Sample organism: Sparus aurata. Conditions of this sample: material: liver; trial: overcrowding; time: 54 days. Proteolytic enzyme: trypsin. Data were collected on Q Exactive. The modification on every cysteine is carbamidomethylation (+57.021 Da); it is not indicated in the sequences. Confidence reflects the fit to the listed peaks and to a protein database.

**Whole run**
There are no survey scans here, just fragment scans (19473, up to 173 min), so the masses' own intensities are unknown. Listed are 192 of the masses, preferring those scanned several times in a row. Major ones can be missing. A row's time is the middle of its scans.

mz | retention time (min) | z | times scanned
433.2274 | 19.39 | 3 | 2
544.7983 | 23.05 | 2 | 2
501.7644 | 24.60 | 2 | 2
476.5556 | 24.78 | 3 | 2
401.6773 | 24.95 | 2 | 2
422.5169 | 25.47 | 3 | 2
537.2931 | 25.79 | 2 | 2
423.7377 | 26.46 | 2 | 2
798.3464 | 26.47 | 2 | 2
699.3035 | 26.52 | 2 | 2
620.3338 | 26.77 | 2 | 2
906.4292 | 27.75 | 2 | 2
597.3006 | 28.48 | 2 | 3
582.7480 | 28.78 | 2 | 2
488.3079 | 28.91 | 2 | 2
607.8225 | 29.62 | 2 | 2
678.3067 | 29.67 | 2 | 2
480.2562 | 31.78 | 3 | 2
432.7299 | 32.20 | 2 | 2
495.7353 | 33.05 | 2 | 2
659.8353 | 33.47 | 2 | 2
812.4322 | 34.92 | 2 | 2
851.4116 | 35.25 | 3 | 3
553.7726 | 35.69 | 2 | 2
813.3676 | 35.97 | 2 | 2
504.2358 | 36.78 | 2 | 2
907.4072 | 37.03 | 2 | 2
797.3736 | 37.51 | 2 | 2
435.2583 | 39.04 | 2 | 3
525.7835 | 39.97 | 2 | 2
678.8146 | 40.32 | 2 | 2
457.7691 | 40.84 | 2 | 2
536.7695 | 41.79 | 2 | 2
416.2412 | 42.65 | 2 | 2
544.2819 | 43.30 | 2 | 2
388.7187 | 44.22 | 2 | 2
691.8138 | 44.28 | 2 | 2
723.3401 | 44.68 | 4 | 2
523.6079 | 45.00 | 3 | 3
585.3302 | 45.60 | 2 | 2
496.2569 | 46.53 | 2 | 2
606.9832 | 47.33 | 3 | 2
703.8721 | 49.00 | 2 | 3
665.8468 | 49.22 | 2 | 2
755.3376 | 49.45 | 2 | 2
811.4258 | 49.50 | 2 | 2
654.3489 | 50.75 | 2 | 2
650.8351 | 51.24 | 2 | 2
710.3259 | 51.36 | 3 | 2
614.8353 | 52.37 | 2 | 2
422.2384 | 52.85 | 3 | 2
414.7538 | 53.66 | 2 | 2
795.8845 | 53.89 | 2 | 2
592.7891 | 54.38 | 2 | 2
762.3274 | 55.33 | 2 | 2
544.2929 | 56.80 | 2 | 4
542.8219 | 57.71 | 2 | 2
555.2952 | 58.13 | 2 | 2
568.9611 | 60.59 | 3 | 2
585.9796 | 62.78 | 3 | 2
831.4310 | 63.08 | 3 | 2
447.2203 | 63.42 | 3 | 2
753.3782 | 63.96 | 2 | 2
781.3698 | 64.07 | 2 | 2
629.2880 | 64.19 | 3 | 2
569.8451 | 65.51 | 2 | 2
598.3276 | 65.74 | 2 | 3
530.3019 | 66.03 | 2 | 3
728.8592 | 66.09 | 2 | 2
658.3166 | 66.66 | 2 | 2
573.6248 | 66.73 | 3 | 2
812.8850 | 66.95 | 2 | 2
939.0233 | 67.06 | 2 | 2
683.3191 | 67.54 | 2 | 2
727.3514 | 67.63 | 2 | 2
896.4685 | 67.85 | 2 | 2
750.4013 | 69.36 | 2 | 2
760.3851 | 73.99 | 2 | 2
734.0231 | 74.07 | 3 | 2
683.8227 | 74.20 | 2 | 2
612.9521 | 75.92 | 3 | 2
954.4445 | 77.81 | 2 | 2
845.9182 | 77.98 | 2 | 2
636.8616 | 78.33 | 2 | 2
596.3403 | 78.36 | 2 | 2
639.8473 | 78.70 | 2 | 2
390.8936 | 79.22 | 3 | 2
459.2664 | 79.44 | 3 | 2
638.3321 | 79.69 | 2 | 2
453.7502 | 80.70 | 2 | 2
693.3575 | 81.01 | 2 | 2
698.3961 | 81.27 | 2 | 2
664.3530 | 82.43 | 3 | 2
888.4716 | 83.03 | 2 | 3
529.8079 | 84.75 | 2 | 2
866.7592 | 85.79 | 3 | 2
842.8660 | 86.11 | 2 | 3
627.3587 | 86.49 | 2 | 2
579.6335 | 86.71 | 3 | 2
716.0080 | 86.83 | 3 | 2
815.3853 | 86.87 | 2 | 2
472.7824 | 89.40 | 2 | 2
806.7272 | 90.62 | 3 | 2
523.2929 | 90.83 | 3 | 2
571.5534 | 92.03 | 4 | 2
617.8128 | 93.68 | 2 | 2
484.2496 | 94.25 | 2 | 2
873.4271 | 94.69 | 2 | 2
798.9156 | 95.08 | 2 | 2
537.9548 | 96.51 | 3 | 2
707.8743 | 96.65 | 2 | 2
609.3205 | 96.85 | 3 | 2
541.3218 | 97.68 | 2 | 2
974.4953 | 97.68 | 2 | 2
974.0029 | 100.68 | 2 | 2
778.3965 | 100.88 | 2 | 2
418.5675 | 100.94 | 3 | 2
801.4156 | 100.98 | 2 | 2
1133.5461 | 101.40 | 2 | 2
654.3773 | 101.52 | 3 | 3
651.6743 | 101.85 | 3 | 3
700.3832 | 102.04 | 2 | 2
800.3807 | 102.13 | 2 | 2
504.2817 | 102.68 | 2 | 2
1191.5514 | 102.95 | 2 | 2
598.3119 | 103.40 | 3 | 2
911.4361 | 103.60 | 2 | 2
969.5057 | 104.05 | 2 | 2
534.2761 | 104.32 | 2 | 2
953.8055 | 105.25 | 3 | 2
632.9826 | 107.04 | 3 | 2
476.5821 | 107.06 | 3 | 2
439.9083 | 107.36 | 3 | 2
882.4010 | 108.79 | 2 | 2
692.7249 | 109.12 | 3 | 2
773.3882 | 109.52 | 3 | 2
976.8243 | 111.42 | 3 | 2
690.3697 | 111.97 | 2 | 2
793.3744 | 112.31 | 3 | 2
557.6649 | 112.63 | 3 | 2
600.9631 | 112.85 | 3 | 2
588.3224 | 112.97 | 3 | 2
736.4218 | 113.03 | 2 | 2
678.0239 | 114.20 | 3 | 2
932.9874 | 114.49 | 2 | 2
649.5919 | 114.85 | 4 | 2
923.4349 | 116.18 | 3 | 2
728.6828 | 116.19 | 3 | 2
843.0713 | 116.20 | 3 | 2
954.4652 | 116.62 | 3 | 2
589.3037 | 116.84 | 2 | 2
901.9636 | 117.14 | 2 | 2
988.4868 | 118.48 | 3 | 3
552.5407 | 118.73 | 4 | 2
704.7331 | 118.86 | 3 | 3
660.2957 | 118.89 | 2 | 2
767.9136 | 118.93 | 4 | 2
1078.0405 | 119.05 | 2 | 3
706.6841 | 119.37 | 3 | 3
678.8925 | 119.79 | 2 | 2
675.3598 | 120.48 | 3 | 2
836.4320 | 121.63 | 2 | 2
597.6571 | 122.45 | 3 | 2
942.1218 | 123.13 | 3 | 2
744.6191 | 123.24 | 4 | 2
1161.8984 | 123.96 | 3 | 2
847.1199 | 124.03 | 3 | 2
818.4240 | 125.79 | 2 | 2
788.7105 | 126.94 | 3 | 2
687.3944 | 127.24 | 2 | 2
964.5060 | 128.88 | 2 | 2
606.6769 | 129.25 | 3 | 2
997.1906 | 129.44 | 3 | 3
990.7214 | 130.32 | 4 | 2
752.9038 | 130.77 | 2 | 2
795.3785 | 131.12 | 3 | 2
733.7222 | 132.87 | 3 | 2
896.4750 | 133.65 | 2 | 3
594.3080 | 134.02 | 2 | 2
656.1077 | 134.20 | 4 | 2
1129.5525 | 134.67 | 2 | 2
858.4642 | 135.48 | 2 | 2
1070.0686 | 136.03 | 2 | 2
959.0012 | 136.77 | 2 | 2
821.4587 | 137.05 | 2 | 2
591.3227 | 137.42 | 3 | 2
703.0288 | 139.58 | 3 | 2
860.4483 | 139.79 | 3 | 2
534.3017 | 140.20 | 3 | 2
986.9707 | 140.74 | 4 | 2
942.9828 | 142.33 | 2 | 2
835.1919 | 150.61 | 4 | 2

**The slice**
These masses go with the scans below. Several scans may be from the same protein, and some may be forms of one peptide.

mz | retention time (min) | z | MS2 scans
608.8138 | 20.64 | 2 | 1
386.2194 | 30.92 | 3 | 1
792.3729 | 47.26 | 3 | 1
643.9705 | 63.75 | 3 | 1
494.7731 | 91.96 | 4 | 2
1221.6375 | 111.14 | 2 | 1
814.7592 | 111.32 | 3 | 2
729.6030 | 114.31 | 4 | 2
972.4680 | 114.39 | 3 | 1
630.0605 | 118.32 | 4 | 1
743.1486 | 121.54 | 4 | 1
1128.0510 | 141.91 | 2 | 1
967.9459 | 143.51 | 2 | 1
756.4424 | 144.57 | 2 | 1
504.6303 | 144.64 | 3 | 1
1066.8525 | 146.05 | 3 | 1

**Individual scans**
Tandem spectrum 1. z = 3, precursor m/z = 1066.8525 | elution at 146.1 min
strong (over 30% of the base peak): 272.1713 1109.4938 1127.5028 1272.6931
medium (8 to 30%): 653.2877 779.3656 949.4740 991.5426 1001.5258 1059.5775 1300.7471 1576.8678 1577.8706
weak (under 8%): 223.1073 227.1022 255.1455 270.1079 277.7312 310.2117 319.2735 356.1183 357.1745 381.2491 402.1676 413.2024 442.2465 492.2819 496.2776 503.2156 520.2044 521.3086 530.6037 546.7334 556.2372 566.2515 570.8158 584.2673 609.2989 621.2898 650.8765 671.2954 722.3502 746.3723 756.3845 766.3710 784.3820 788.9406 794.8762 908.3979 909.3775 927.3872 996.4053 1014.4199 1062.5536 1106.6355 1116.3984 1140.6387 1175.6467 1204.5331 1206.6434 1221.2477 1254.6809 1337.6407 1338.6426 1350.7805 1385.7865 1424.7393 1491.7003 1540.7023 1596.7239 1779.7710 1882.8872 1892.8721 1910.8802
Candidate sequences:
* (ac)-MDLTAESHSIP(ox)LSDGNSIPLIGLGTYADPR 85%
* (ac)-MDLTAESHSIPLSDGNSIP(ox)LIGLGTYADPR 5%
The fragments leave the site open.
Matched peaks (top candidate): 272.1713 -> y(2), 1272.6931 -> y(12), 1109.4938 -> b(10)-H2O, 1127.5028 -> b(10), 949.4740 -> y(9), 779.3656 -> y(7), 1014.4199 -> b(9), 996.4053 -> b(9)-H2O, 927.3872 -> b(8), 1062.5536 -> y(10), 1254.6809 -> y(12)-H2O, 503.2156 -> b(4), 909.3775 -> b(8)-H2O, 381.2491 -> PLIG internal, 1175.6467 -> y(11), 255.1455 -> y(2)-NH3, 556.2372 -> b(5)-H2O, 1385.7865 -> y(13), 402.1676 -> b(3), 722.3502 -> y(6), 621.2898 -> y(5)

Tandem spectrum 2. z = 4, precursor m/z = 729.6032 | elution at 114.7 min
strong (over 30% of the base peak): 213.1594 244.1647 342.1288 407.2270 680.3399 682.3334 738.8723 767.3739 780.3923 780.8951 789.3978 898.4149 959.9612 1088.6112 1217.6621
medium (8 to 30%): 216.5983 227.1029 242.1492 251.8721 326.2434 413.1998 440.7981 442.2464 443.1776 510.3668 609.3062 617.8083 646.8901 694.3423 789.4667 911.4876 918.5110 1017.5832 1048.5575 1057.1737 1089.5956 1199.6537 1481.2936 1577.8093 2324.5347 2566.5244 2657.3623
Candidate sequences:
* ALEEGLRAAHGEEITPEDVMSAAMYPK 99%
Matched peaks: 767.3739 -> y(7), 342.1288 -> PED internal, 244.1647 -> y(2), 959.9612 -> b(18)(2+), 898.4149 -> y(8), 780.8951 -> b(15)-NH3(2+), 682.3334 -> b(13)(2+), 789.3978 -> b(15)(2+), 780.3923 -> b(15)-H2O(2+), 738.8723 -> b(14)(2+), 407.2270 -> y(3), 680.3399 -> y(6), 1577.8093 -> b(15), 609.3062 -> y(5), 227.1029 -> PE internal, 911.4876 -> b(9), 443.1776 -> TPED internal, 617.8083 -> b(12)(2+), 1048.5575 -> b(10)

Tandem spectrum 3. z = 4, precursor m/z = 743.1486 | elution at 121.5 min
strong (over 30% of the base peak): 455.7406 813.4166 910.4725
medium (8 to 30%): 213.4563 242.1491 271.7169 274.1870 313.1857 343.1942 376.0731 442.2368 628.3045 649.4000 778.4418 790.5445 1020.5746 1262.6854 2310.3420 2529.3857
Candidate sequences:
* AAVAWEPNKPLVIEEIEVAPPQANEVR 60%
Matched peaks: 910.4725 -> y(8), 455.7406 -> y(8)(2+), 813.4166 -> y(7), 242.1491 -> b(3), 649.4000 -> PNKPLV internal, 628.3045 -> b(6), 274.1870 -> y(2), 313.1857 -> b(4)

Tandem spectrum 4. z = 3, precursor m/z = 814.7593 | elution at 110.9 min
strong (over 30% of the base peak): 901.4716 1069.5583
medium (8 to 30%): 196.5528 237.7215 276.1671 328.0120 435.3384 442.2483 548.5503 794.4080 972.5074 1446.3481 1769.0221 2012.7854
Candidate sequences:
* AANSSLPVASVATGFPAGQTPLETR 60%
Matched peaks: 1069.5583 -> y(10), 901.4716 -> y(8), 972.5074 -> y(9), 276.1671 -> y(2), 794.4080 -> b(9)-NH3

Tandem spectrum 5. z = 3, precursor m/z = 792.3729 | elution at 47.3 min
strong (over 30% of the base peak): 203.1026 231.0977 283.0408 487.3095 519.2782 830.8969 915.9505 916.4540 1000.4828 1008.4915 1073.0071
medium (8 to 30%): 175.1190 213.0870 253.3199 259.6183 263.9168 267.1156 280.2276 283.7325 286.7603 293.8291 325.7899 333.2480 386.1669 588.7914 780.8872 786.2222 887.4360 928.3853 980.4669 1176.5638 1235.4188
Candidate sequences:
* TEEGQGLTINAQDETGEDGVRR 90%
Matched peaks: 231.0977 -> b(2), 830.8969 -> y(15)(2+), 916.4540 -> y(17)(2+) isotope, 915.9505 -> y(17)(2+), 203.1026 -> a(2), 487.3095 -> y(4), 1000.4828 -> y(9)-H2O, 1008.4915 -> y(19)(2+), 1073.0071 -> y(20)(2+), 887.4360 -> y(16)(2+), 175.1190 -> y(1), 213.0870 -> b(2)-H2O

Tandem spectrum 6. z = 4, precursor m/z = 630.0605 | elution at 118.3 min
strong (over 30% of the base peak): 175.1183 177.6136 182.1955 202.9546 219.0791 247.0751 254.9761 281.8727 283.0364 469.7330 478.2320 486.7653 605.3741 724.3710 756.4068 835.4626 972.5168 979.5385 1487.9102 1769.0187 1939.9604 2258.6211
Candidate sequences:
* DMTPEHLDDILQHHTEIVFAR 90%
Matched peaks: 835.4626 -> y(7), 219.0791 -> a(2), 972.5168 -> y(8), 605.3741 -> y(5), 175.1183 -> y(1), 486.7653 -> y(8)(2+), 247.0751 -> b(2)

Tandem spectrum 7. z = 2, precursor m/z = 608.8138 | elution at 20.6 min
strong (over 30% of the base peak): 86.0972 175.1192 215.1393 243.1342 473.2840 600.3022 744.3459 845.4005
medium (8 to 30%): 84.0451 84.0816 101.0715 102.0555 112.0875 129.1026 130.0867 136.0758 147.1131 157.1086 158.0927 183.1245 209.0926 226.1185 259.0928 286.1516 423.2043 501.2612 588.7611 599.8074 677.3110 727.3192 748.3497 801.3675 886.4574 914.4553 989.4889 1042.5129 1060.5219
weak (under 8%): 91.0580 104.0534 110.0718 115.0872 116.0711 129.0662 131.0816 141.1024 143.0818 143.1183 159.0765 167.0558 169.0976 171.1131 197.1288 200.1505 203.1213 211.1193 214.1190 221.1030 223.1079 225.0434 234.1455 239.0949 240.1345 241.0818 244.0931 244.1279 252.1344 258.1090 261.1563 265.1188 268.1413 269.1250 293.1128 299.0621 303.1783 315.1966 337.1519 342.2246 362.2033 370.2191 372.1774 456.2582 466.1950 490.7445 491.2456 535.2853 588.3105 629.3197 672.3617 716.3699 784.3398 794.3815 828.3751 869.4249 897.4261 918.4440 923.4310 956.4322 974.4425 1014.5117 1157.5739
Candidate sequences:
* RAAAMQDGLQR 99%
Matched peaks: 473.2840 -> y(4), 600.3022 -> precursor-NH3(2+), 86.0972 -> imm. L/I, 744.3459 -> b(7), 175.1192 -> y(1), 84.0451 -> imm. Q-NH3, 101.0715 -> imm. Q, 1060.5219 -> y(10), 286.1516 -> y(2)-NH3, 727.3192 -> b(7)-NH3, 801.3675 -> b(8), 157.1086 -> y(1)-H2O, 914.4553 -> b(9), 112.0875 -> imm. R-NH3, 599.8074 -> precursor-H2O(2+), 501.2612 -> b(5), 1042.5129 -> b(10), 989.4889 -> y(9), 158.0927 -> y(1)-NH3, 886.4574 -> a(9), 115.0872 -> AA-CO internal, 143.1183 -> GL-CO internal, 588.3105 -> y(5), 918.4440 -> y(8), 104.0534 -> imm. M, 1014.5117 -> a(10), 629.3197 -> b(6), 370.2191 -> b(4), 211.1193 -> b(2)-NH3, 303.1783 -> y(2), 784.3398 -> b(8)-NH3, 171.1131 -> GL internal, 143.0818 -> AA internal, 716.3699 -> y(6), 456.2582 -> y(4)-NH3, 897.4261 -> b(9)-NH3, 200.1505 -> a(2), 342.2246 -> a(4), 244.0931 -> QD internal, 214.1190 -> AAA internal

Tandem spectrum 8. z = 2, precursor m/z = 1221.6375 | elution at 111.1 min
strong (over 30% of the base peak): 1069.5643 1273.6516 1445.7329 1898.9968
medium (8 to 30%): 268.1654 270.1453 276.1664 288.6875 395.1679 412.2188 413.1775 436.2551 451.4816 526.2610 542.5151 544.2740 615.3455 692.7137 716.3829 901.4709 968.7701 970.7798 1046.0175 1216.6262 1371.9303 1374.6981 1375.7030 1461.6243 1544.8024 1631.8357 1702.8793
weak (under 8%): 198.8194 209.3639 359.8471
Candidate sequences:
* AANSSLPVASVATGFPAGQTPLETR 99%
Matched peaks: 1898.9968 -> y(19), 1069.5643 -> y(10), 1445.7329 -> y(14), 1273.6516 -> y(12), 1631.8357 -> y(16), 615.3455 -> y(5), 526.2610 -> b(6)-H2O, 1375.7030 -> y(13) isotope, 1702.8793 -> y(17), 1216.6262 -> y(11), 413.1775 -> b(5)-H2O, 1374.6981 -> y(13), 1544.8024 -> y(15), 276.1664 -> y(2), 901.4709 -> y(8), 544.2740 -> b(6), 268.1654 -> PVA internal

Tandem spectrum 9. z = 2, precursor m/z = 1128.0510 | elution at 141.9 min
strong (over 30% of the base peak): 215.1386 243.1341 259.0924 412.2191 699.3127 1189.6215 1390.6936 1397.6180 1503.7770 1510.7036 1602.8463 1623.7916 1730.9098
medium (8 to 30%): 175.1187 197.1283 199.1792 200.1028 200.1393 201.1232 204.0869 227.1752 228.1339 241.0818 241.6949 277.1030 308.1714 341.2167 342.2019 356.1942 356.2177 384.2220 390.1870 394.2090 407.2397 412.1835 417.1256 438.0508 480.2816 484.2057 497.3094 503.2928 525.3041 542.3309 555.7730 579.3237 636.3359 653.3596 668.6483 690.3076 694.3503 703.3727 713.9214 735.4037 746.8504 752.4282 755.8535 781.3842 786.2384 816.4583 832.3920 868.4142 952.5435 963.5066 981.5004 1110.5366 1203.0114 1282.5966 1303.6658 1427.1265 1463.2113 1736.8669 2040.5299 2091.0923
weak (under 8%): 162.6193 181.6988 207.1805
Candidate sequences:
* AVHVTADSSLEGDDLILEIEE 99%
Matched peaks: 1510.7036 -> b(15), 259.0924 -> y(2)-H2O, 699.3127 -> b(14)(2+), 1623.7916 -> b(16), 1397.6180 -> b(14), 308.1714 -> b(3), 694.3503 -> b(7), 1110.5366 -> b(11), 277.1030 -> y(2), 1736.8669 -> b(17), 356.2177 -> ILE internal, 407.2397 -> b(4), 981.5004 -> b(10), 390.1870 -> y(3), 868.4142 -> b(9), 781.3842 -> b(8), 417.1256 -> EGDD internal, 755.8535 -> b(15)(2+), 746.8504 -> b(15)-H2O(2+), 579.3237 -> b(6), 1282.5966 -> b(13), 555.7730 -> b(11)(2+), 690.3076 -> b(14)-H2O(2+), 342.2019 -> DLI internal

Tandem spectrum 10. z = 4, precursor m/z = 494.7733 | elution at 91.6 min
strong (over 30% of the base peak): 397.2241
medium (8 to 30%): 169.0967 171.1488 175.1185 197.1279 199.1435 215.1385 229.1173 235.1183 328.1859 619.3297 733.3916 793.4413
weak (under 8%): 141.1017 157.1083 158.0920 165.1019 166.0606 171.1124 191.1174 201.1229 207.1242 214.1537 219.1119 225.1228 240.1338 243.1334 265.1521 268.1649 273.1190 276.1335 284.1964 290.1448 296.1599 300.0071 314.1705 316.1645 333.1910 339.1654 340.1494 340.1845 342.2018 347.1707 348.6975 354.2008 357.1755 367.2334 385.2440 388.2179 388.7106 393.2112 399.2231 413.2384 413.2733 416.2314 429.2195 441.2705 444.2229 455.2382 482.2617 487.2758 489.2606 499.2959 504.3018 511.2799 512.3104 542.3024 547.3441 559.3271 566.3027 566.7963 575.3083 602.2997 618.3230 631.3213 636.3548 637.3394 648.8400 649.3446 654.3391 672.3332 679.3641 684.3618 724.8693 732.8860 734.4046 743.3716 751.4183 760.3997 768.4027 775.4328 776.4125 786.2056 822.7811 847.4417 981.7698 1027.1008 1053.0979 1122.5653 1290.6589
Candidate sequences:
* VVEIAPAFQLDPHLRDR 99%
Matched peaks: 397.2241 -> y(6)(2+), 175.1185 -> y(1), 171.1488 -> a(2), 619.3297 -> PHLRD internal, 199.1435 -> b(2), 215.1385 -> EI-CO internal, 328.1859 -> b(3), 169.0967 -> AP internal, 793.4413 -> y(6), 235.1183 -> PH internal, 229.1173 -> VE internal, 684.3618 -> y(11)(2+), 776.4125 -> y(6)-NH3, 575.3083 -> y(9)(2+), 276.1335 -> FQ internal, 511.2799 -> y(8)(2+), 413.2384 -> VEIA internal, 141.1017 -> AP-CO internal, 388.2179 -> y(6)-H2O(2+), 441.2705 -> b(4), 388.7106 -> y(6)-NH3(2+), 512.3104 -> b(5), 775.4328 -> y(6)-H2O, 732.8860 -> y(12)(2+), 649.3446 -> y(10)(2+) isotope, 542.3024 -> y(4)-NH3, 648.8400 -> y(10)(2+), 348.6975 -> y(5)(2+), 342.2018 -> VEI internal, 566.7963 -> y(9)-NH3(2+), 243.1334 -> EI internal, 201.1229 -> VE-CO internal, 672.3332 -> PAFQLD internal, 340.1845 -> y(5)-NH3(2+), 316.1645 -> PAF internal, 240.1338 -> APA internal, 444.2229 -> PAFQ internal, 314.1705 -> EIA internal, 768.4027 -> y(13)(2+), 225.1228 -> EI-H2O internal, 679.3641 -> y(5)-NH3, 296.1599 -> EIA-H2O internal, 347.1707 -> AFQ internal, 413.2733 -> a(4), 504.3018 -> PHLR internal, 191.1174 -> AF-CO internal, 158.0920 -> y(1)-NH3, 290.1448 -> y(2), 265.1521 -> y(6)(3+), 559.3271 -> y(4), 273.1190 -> y(2)-NH3, 207.1242 -> PH-CO internal, 157.1083 -> y(1)-H2O, 219.1119 -> AF internal, 357.1755 -> QLD internal, 429.2195 -> y(3)-NH3, 566.3027 -> y(9)-H2O(2+)

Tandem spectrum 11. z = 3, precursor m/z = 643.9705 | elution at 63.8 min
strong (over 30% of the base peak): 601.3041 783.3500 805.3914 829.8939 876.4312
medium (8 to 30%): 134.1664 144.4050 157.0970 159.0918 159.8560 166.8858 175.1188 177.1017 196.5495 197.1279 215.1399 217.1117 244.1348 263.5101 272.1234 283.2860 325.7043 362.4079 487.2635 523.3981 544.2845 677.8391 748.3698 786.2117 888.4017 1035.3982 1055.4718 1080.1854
Candidate sequences:
* GVDPNRNWDAGFGGPGASR 99%
Matched peaks: 601.3041 -> y(7), 876.4312 -> y(10), 829.8939 -> y(16)(2+), 805.3914 -> y(9), 783.3500 -> PNRNWD internal, 272.1234 -> b(3), 487.2635 -> y(5), 175.1188 -> y(1), 157.0970 -> b(2), 244.1348 -> y(5)(2+), 159.0918 -> imm. W, 748.3698 -> y(8), 544.2845 -> y(6)

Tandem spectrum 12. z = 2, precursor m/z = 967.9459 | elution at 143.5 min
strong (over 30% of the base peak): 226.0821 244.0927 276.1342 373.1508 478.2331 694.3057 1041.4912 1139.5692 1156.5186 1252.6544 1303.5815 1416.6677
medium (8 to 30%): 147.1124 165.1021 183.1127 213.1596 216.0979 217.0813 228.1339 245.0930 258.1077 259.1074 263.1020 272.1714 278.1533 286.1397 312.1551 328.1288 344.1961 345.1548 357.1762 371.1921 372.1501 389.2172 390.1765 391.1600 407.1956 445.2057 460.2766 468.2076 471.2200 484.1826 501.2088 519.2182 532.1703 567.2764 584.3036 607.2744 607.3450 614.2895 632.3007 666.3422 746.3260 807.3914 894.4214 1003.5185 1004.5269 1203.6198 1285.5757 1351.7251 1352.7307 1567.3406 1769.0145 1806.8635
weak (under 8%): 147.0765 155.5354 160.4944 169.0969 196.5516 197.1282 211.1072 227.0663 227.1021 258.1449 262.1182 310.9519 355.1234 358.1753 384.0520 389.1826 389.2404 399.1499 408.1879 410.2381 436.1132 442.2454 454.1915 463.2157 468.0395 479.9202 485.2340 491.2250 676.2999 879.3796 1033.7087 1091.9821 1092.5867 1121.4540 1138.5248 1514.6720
Candidate sequences:
* ENFQIFDFSLSEAEMK 99%
Matched peaks: 1303.5815 -> y(11), 276.1342 -> FQ internal, 244.0927 -> b(2), 373.1508 -> b(3)-H2O, 694.3057 -> y(6), 226.0821 -> b(2)-H2O, 1156.5186 -> y(10), 478.2331 -> y(4), 1041.4912 -> y(9), 1416.6677 -> y(12), 501.2088 -> b(4)-H2O, 390.1765 -> NFQ internal, 894.4214 -> y(8), 278.1533 -> y(2), 391.1600 -> b(3), 519.2182 -> b(4), 147.1124 -> y(1), 607.2744 -> y(5), 807.3914 -> y(7), 632.3007 -> b(5), 216.0979 -> a(2), 389.2172 -> FQI internal, 1285.5757 -> y(11)-H2O, 263.1020 -> FD internal, 614.2895 -> b(5)-H2O, 407.1956 -> y(3), 217.0813 -> SE internal, 262.1182 -> NF internal, 463.2157 -> DFSL internal, 676.2999 -> y(6)-H2O, 389.1826 -> y(3)-H2O, 491.2250 -> a(4), 227.0663 -> b(2)-NH3
Probably mixed in: LNAGEVVIGDGGFVFALEK (2+, m/z 968.02): 228.1339 -> b(2), 389.2404 -> y(3), 460.2766 -> y(4), 485.2340 -> b(5), 584.3036 -> b(6), 607.3450 -> y(5), 1139.5692 -> y(11), 1252.6544 -> y(12), 1351.7251 -> y(13)

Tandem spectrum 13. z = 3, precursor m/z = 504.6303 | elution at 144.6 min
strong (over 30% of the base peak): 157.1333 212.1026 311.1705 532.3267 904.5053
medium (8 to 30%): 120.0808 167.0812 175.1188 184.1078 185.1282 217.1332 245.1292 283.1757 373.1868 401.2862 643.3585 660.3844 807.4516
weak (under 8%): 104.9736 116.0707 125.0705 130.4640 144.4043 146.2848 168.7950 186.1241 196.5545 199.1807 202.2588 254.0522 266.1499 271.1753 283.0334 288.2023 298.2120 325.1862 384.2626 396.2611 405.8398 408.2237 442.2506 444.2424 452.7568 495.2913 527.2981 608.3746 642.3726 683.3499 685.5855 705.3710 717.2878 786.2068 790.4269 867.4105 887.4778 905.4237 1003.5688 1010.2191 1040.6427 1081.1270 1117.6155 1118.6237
Candidate sequences:
* ALIPNVPFQMLLR 99%
Matched peaks: 212.1026 -> PN internal, 904.5053 -> y(7), 157.1333 -> a(2), 532.3267 -> y(4), 311.1705 -> PNV internal, 185.1282 -> b(2), 660.3844 -> y(5), 175.1188 -> y(1), 807.4516 -> y(6), 120.0808 -> imm. F, 373.1868 -> PFQ internal, 217.1332 -> PF-CO internal, 184.1078 -> PN-CO internal, 401.2862 -> y(3), 245.1292 -> PF internal, 643.3585 -> y(5)-NH3, 288.2023 -> y(2), 1003.5688 -> y(8), 608.3746 -> b(6), 271.1753 -> y(2)-NH3, 887.4778 -> y(7)-NH3, 325.1862 -> IPN internal, 452.7568 -> y(7)(2+), 408.2237 -> PNVP internal, 790.4269 -> y(6)-NH3, 444.2424 -> y(7)-NH3(2+), 298.2120 -> b(3), 683.3499 -> PNVPFQ internal, 1117.6155 -> y(9), 384.2626 -> y(3)-NH3

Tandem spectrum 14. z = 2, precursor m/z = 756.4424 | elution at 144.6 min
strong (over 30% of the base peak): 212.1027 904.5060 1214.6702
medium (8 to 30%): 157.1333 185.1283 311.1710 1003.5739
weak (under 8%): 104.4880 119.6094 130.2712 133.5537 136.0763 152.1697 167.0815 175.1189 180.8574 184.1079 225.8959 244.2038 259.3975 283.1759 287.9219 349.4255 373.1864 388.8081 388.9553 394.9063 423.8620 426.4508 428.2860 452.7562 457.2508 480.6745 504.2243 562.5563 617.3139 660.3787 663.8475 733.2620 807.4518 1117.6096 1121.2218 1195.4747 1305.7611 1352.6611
Same neutral mass as scan 13, in a different charge state and at about the same time. Shared peaks include scan 13's b(2), y(1), y(5), y(6), y(7), y(7)(2+), y(8) and y(9).
Candidate sequences:
* ALIPNVPFQMLLR 99%
Matched peaks: 904.5060 -> y(7), 212.1027 -> PN internal, 1214.6702 -> y(10), 185.1283 -> b(2), 311.1710 -> PNV internal, 157.1333 -> a(2), 1003.5739 -> y(8), 807.4518 -> y(6), 175.1189 -> y(1), 1117.6096 -> y(9), 373.1864 -> PFQ internal, 184.1079 -> PN-CO internal, 452.7562 -> y(7)(2+), 660.3787 -> y(5), 617.3139 -> PFQML internal, 504.2243 -> PFQM internal

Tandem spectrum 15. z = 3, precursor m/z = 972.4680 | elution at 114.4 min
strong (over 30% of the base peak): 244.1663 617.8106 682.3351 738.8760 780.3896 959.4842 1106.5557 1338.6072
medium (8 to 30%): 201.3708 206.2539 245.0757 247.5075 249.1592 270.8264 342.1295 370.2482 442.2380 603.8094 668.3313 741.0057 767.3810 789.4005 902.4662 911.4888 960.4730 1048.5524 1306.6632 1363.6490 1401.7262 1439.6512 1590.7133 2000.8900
The same neutral mass as scan 2, in a different charge state and at about the same time. Shared peaks include scan 2's b(9), b(10), b(12)(2+), b(13)(2+), b(14)(2+), b(15)(2+), y(2) and y(7).
Candidate sequences:
* ALEEGLRAAHGEEITPEDVMSAAMYPK 90%
Matched peaks: 682.3351 -> b(13)(2+), 1338.6072 -> y(12), 738.8760 -> b(14)(2+), 244.1663 -> y(2), 617.8106 -> b(12)(2+), 780.3896 -> b(15)-H2O(2+), 342.1295 -> PED internal, 1439.6512 -> y(13), 789.4005 -> b(15)(2+), 1363.6490 -> b(13), 1048.5524 -> b(10), 911.4888 -> b(9), 245.0757 -> ED internal, 767.3810 -> y(7)

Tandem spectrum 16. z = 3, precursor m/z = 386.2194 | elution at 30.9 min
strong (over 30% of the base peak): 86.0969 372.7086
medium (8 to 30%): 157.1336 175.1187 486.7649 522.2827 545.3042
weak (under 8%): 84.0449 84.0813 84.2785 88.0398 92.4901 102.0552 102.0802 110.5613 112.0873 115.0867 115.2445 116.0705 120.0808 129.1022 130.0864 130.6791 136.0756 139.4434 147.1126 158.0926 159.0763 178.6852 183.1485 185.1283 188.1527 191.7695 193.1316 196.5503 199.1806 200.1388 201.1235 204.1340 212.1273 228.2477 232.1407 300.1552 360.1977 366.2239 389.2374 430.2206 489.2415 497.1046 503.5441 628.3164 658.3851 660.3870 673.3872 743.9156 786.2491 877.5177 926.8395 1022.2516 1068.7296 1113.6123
Candidate sequences:
* IALDVREQGR 99%
Matched peaks: 86.0969 -> imm. L/I, 372.7086 -> y(6)(2+), 522.2827 -> y(9)(2+), 157.1336 -> a(2), 175.1187 -> y(1), 486.7649 -> y(8)(2+), 489.2415 -> y(4), 185.1283 -> b(2), 628.3164 -> y(5)-NH3, 84.0449 -> imm. E-H2O, 112.0873 -> imm. R-NH3, 158.0926 -> y(1)-NH3, 300.1552 -> ALD internal, 102.0552 -> imm. E, 360.1977 -> y(3), 88.0398 -> imm. D, 430.2206 -> y(7)(2+), 232.1407 -> y(2)

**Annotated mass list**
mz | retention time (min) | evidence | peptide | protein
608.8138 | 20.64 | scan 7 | RAAAMQDGLQR | FTCD
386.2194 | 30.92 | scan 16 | IALDVREQGR | FTCD
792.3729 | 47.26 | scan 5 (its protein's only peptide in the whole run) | TEEGQGLTINAQDETGEDGVRR | SERINC2 (rests on one peptide)
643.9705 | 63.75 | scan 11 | GVDPNRNWDAGFGGPGASR | CPA2
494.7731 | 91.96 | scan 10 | VVEIAPAFQLDPHLRDR | Pyruvate carboxylase (A0A671YZ76)
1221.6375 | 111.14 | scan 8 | AANSSLPVASVATGFPAGQTPLETR | DERA
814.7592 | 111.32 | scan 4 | AANSSLPVASVATGFPAGQTPLETR (uncertain) | DERA, if the peptide is right
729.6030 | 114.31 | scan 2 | ALEEGLRAAHGEEITPEDVMSAAMYPK | Pyruvate carboxylase (A0A671YZ76)
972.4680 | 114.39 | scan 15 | ALEEGLRAAHGEEITPEDVMSAAMYPK | Pyruvate carboxylase (A0A671YZ76)
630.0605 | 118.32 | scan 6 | DMTPEHLDDILQHHTEIVFAR | ATP1A1
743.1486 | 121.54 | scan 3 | AAVAWEPNKPLVIEEIEVAPPQANEVR (uncertain) | Alcohol dehydrogenase 1-like (A0A671WYC0), if the peptide is right
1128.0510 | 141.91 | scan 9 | AVHVTADSSLEGDDLILEIEE | Pyruvate carboxylase (A0A671YZ76)
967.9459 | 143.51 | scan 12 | ENFQIFDFSLSEAEMK | a variant or close relative of NADP-dependent oxidoreductase domain-containing protein (A0A671V8K8)
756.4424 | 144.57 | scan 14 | ALIPNVPFQMLLR | Pyruvate carboxylase (A0A671YZ76)
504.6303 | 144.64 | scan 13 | ALIPNVPFQMLLR | Pyruvate carboxylase (A0A671YZ76)
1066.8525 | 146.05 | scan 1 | (ac)-MDLTAESHSIP(ox)LSDGNSIPLIGLGTYADPR (site uncertain) | NADP-dependent oxidoreductase domain-containing protein (A0A671V8K8)

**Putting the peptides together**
- Scans 1 and 12: 2 peptides of NADP-dependent oxidoreductase domain-containing protein (LOC115595426, A0A671V8K8) or of its close relatives.
- Scans 2, 9, 10, 13, 14 and 15: 4 peptides of Pyruvate carboxylase (PC, A0A671YZ76). These scans cover residues 281-297, 639-651, 996-1022 and 1166-1186 of its 1186 residues.
- Scans 7 and 16: 2 peptides of Formimidoyltransferase-cyclodeaminase (FTCD, A0A671YZ77). These scans cover residues 199-208 and 435-445 of its 539 residues.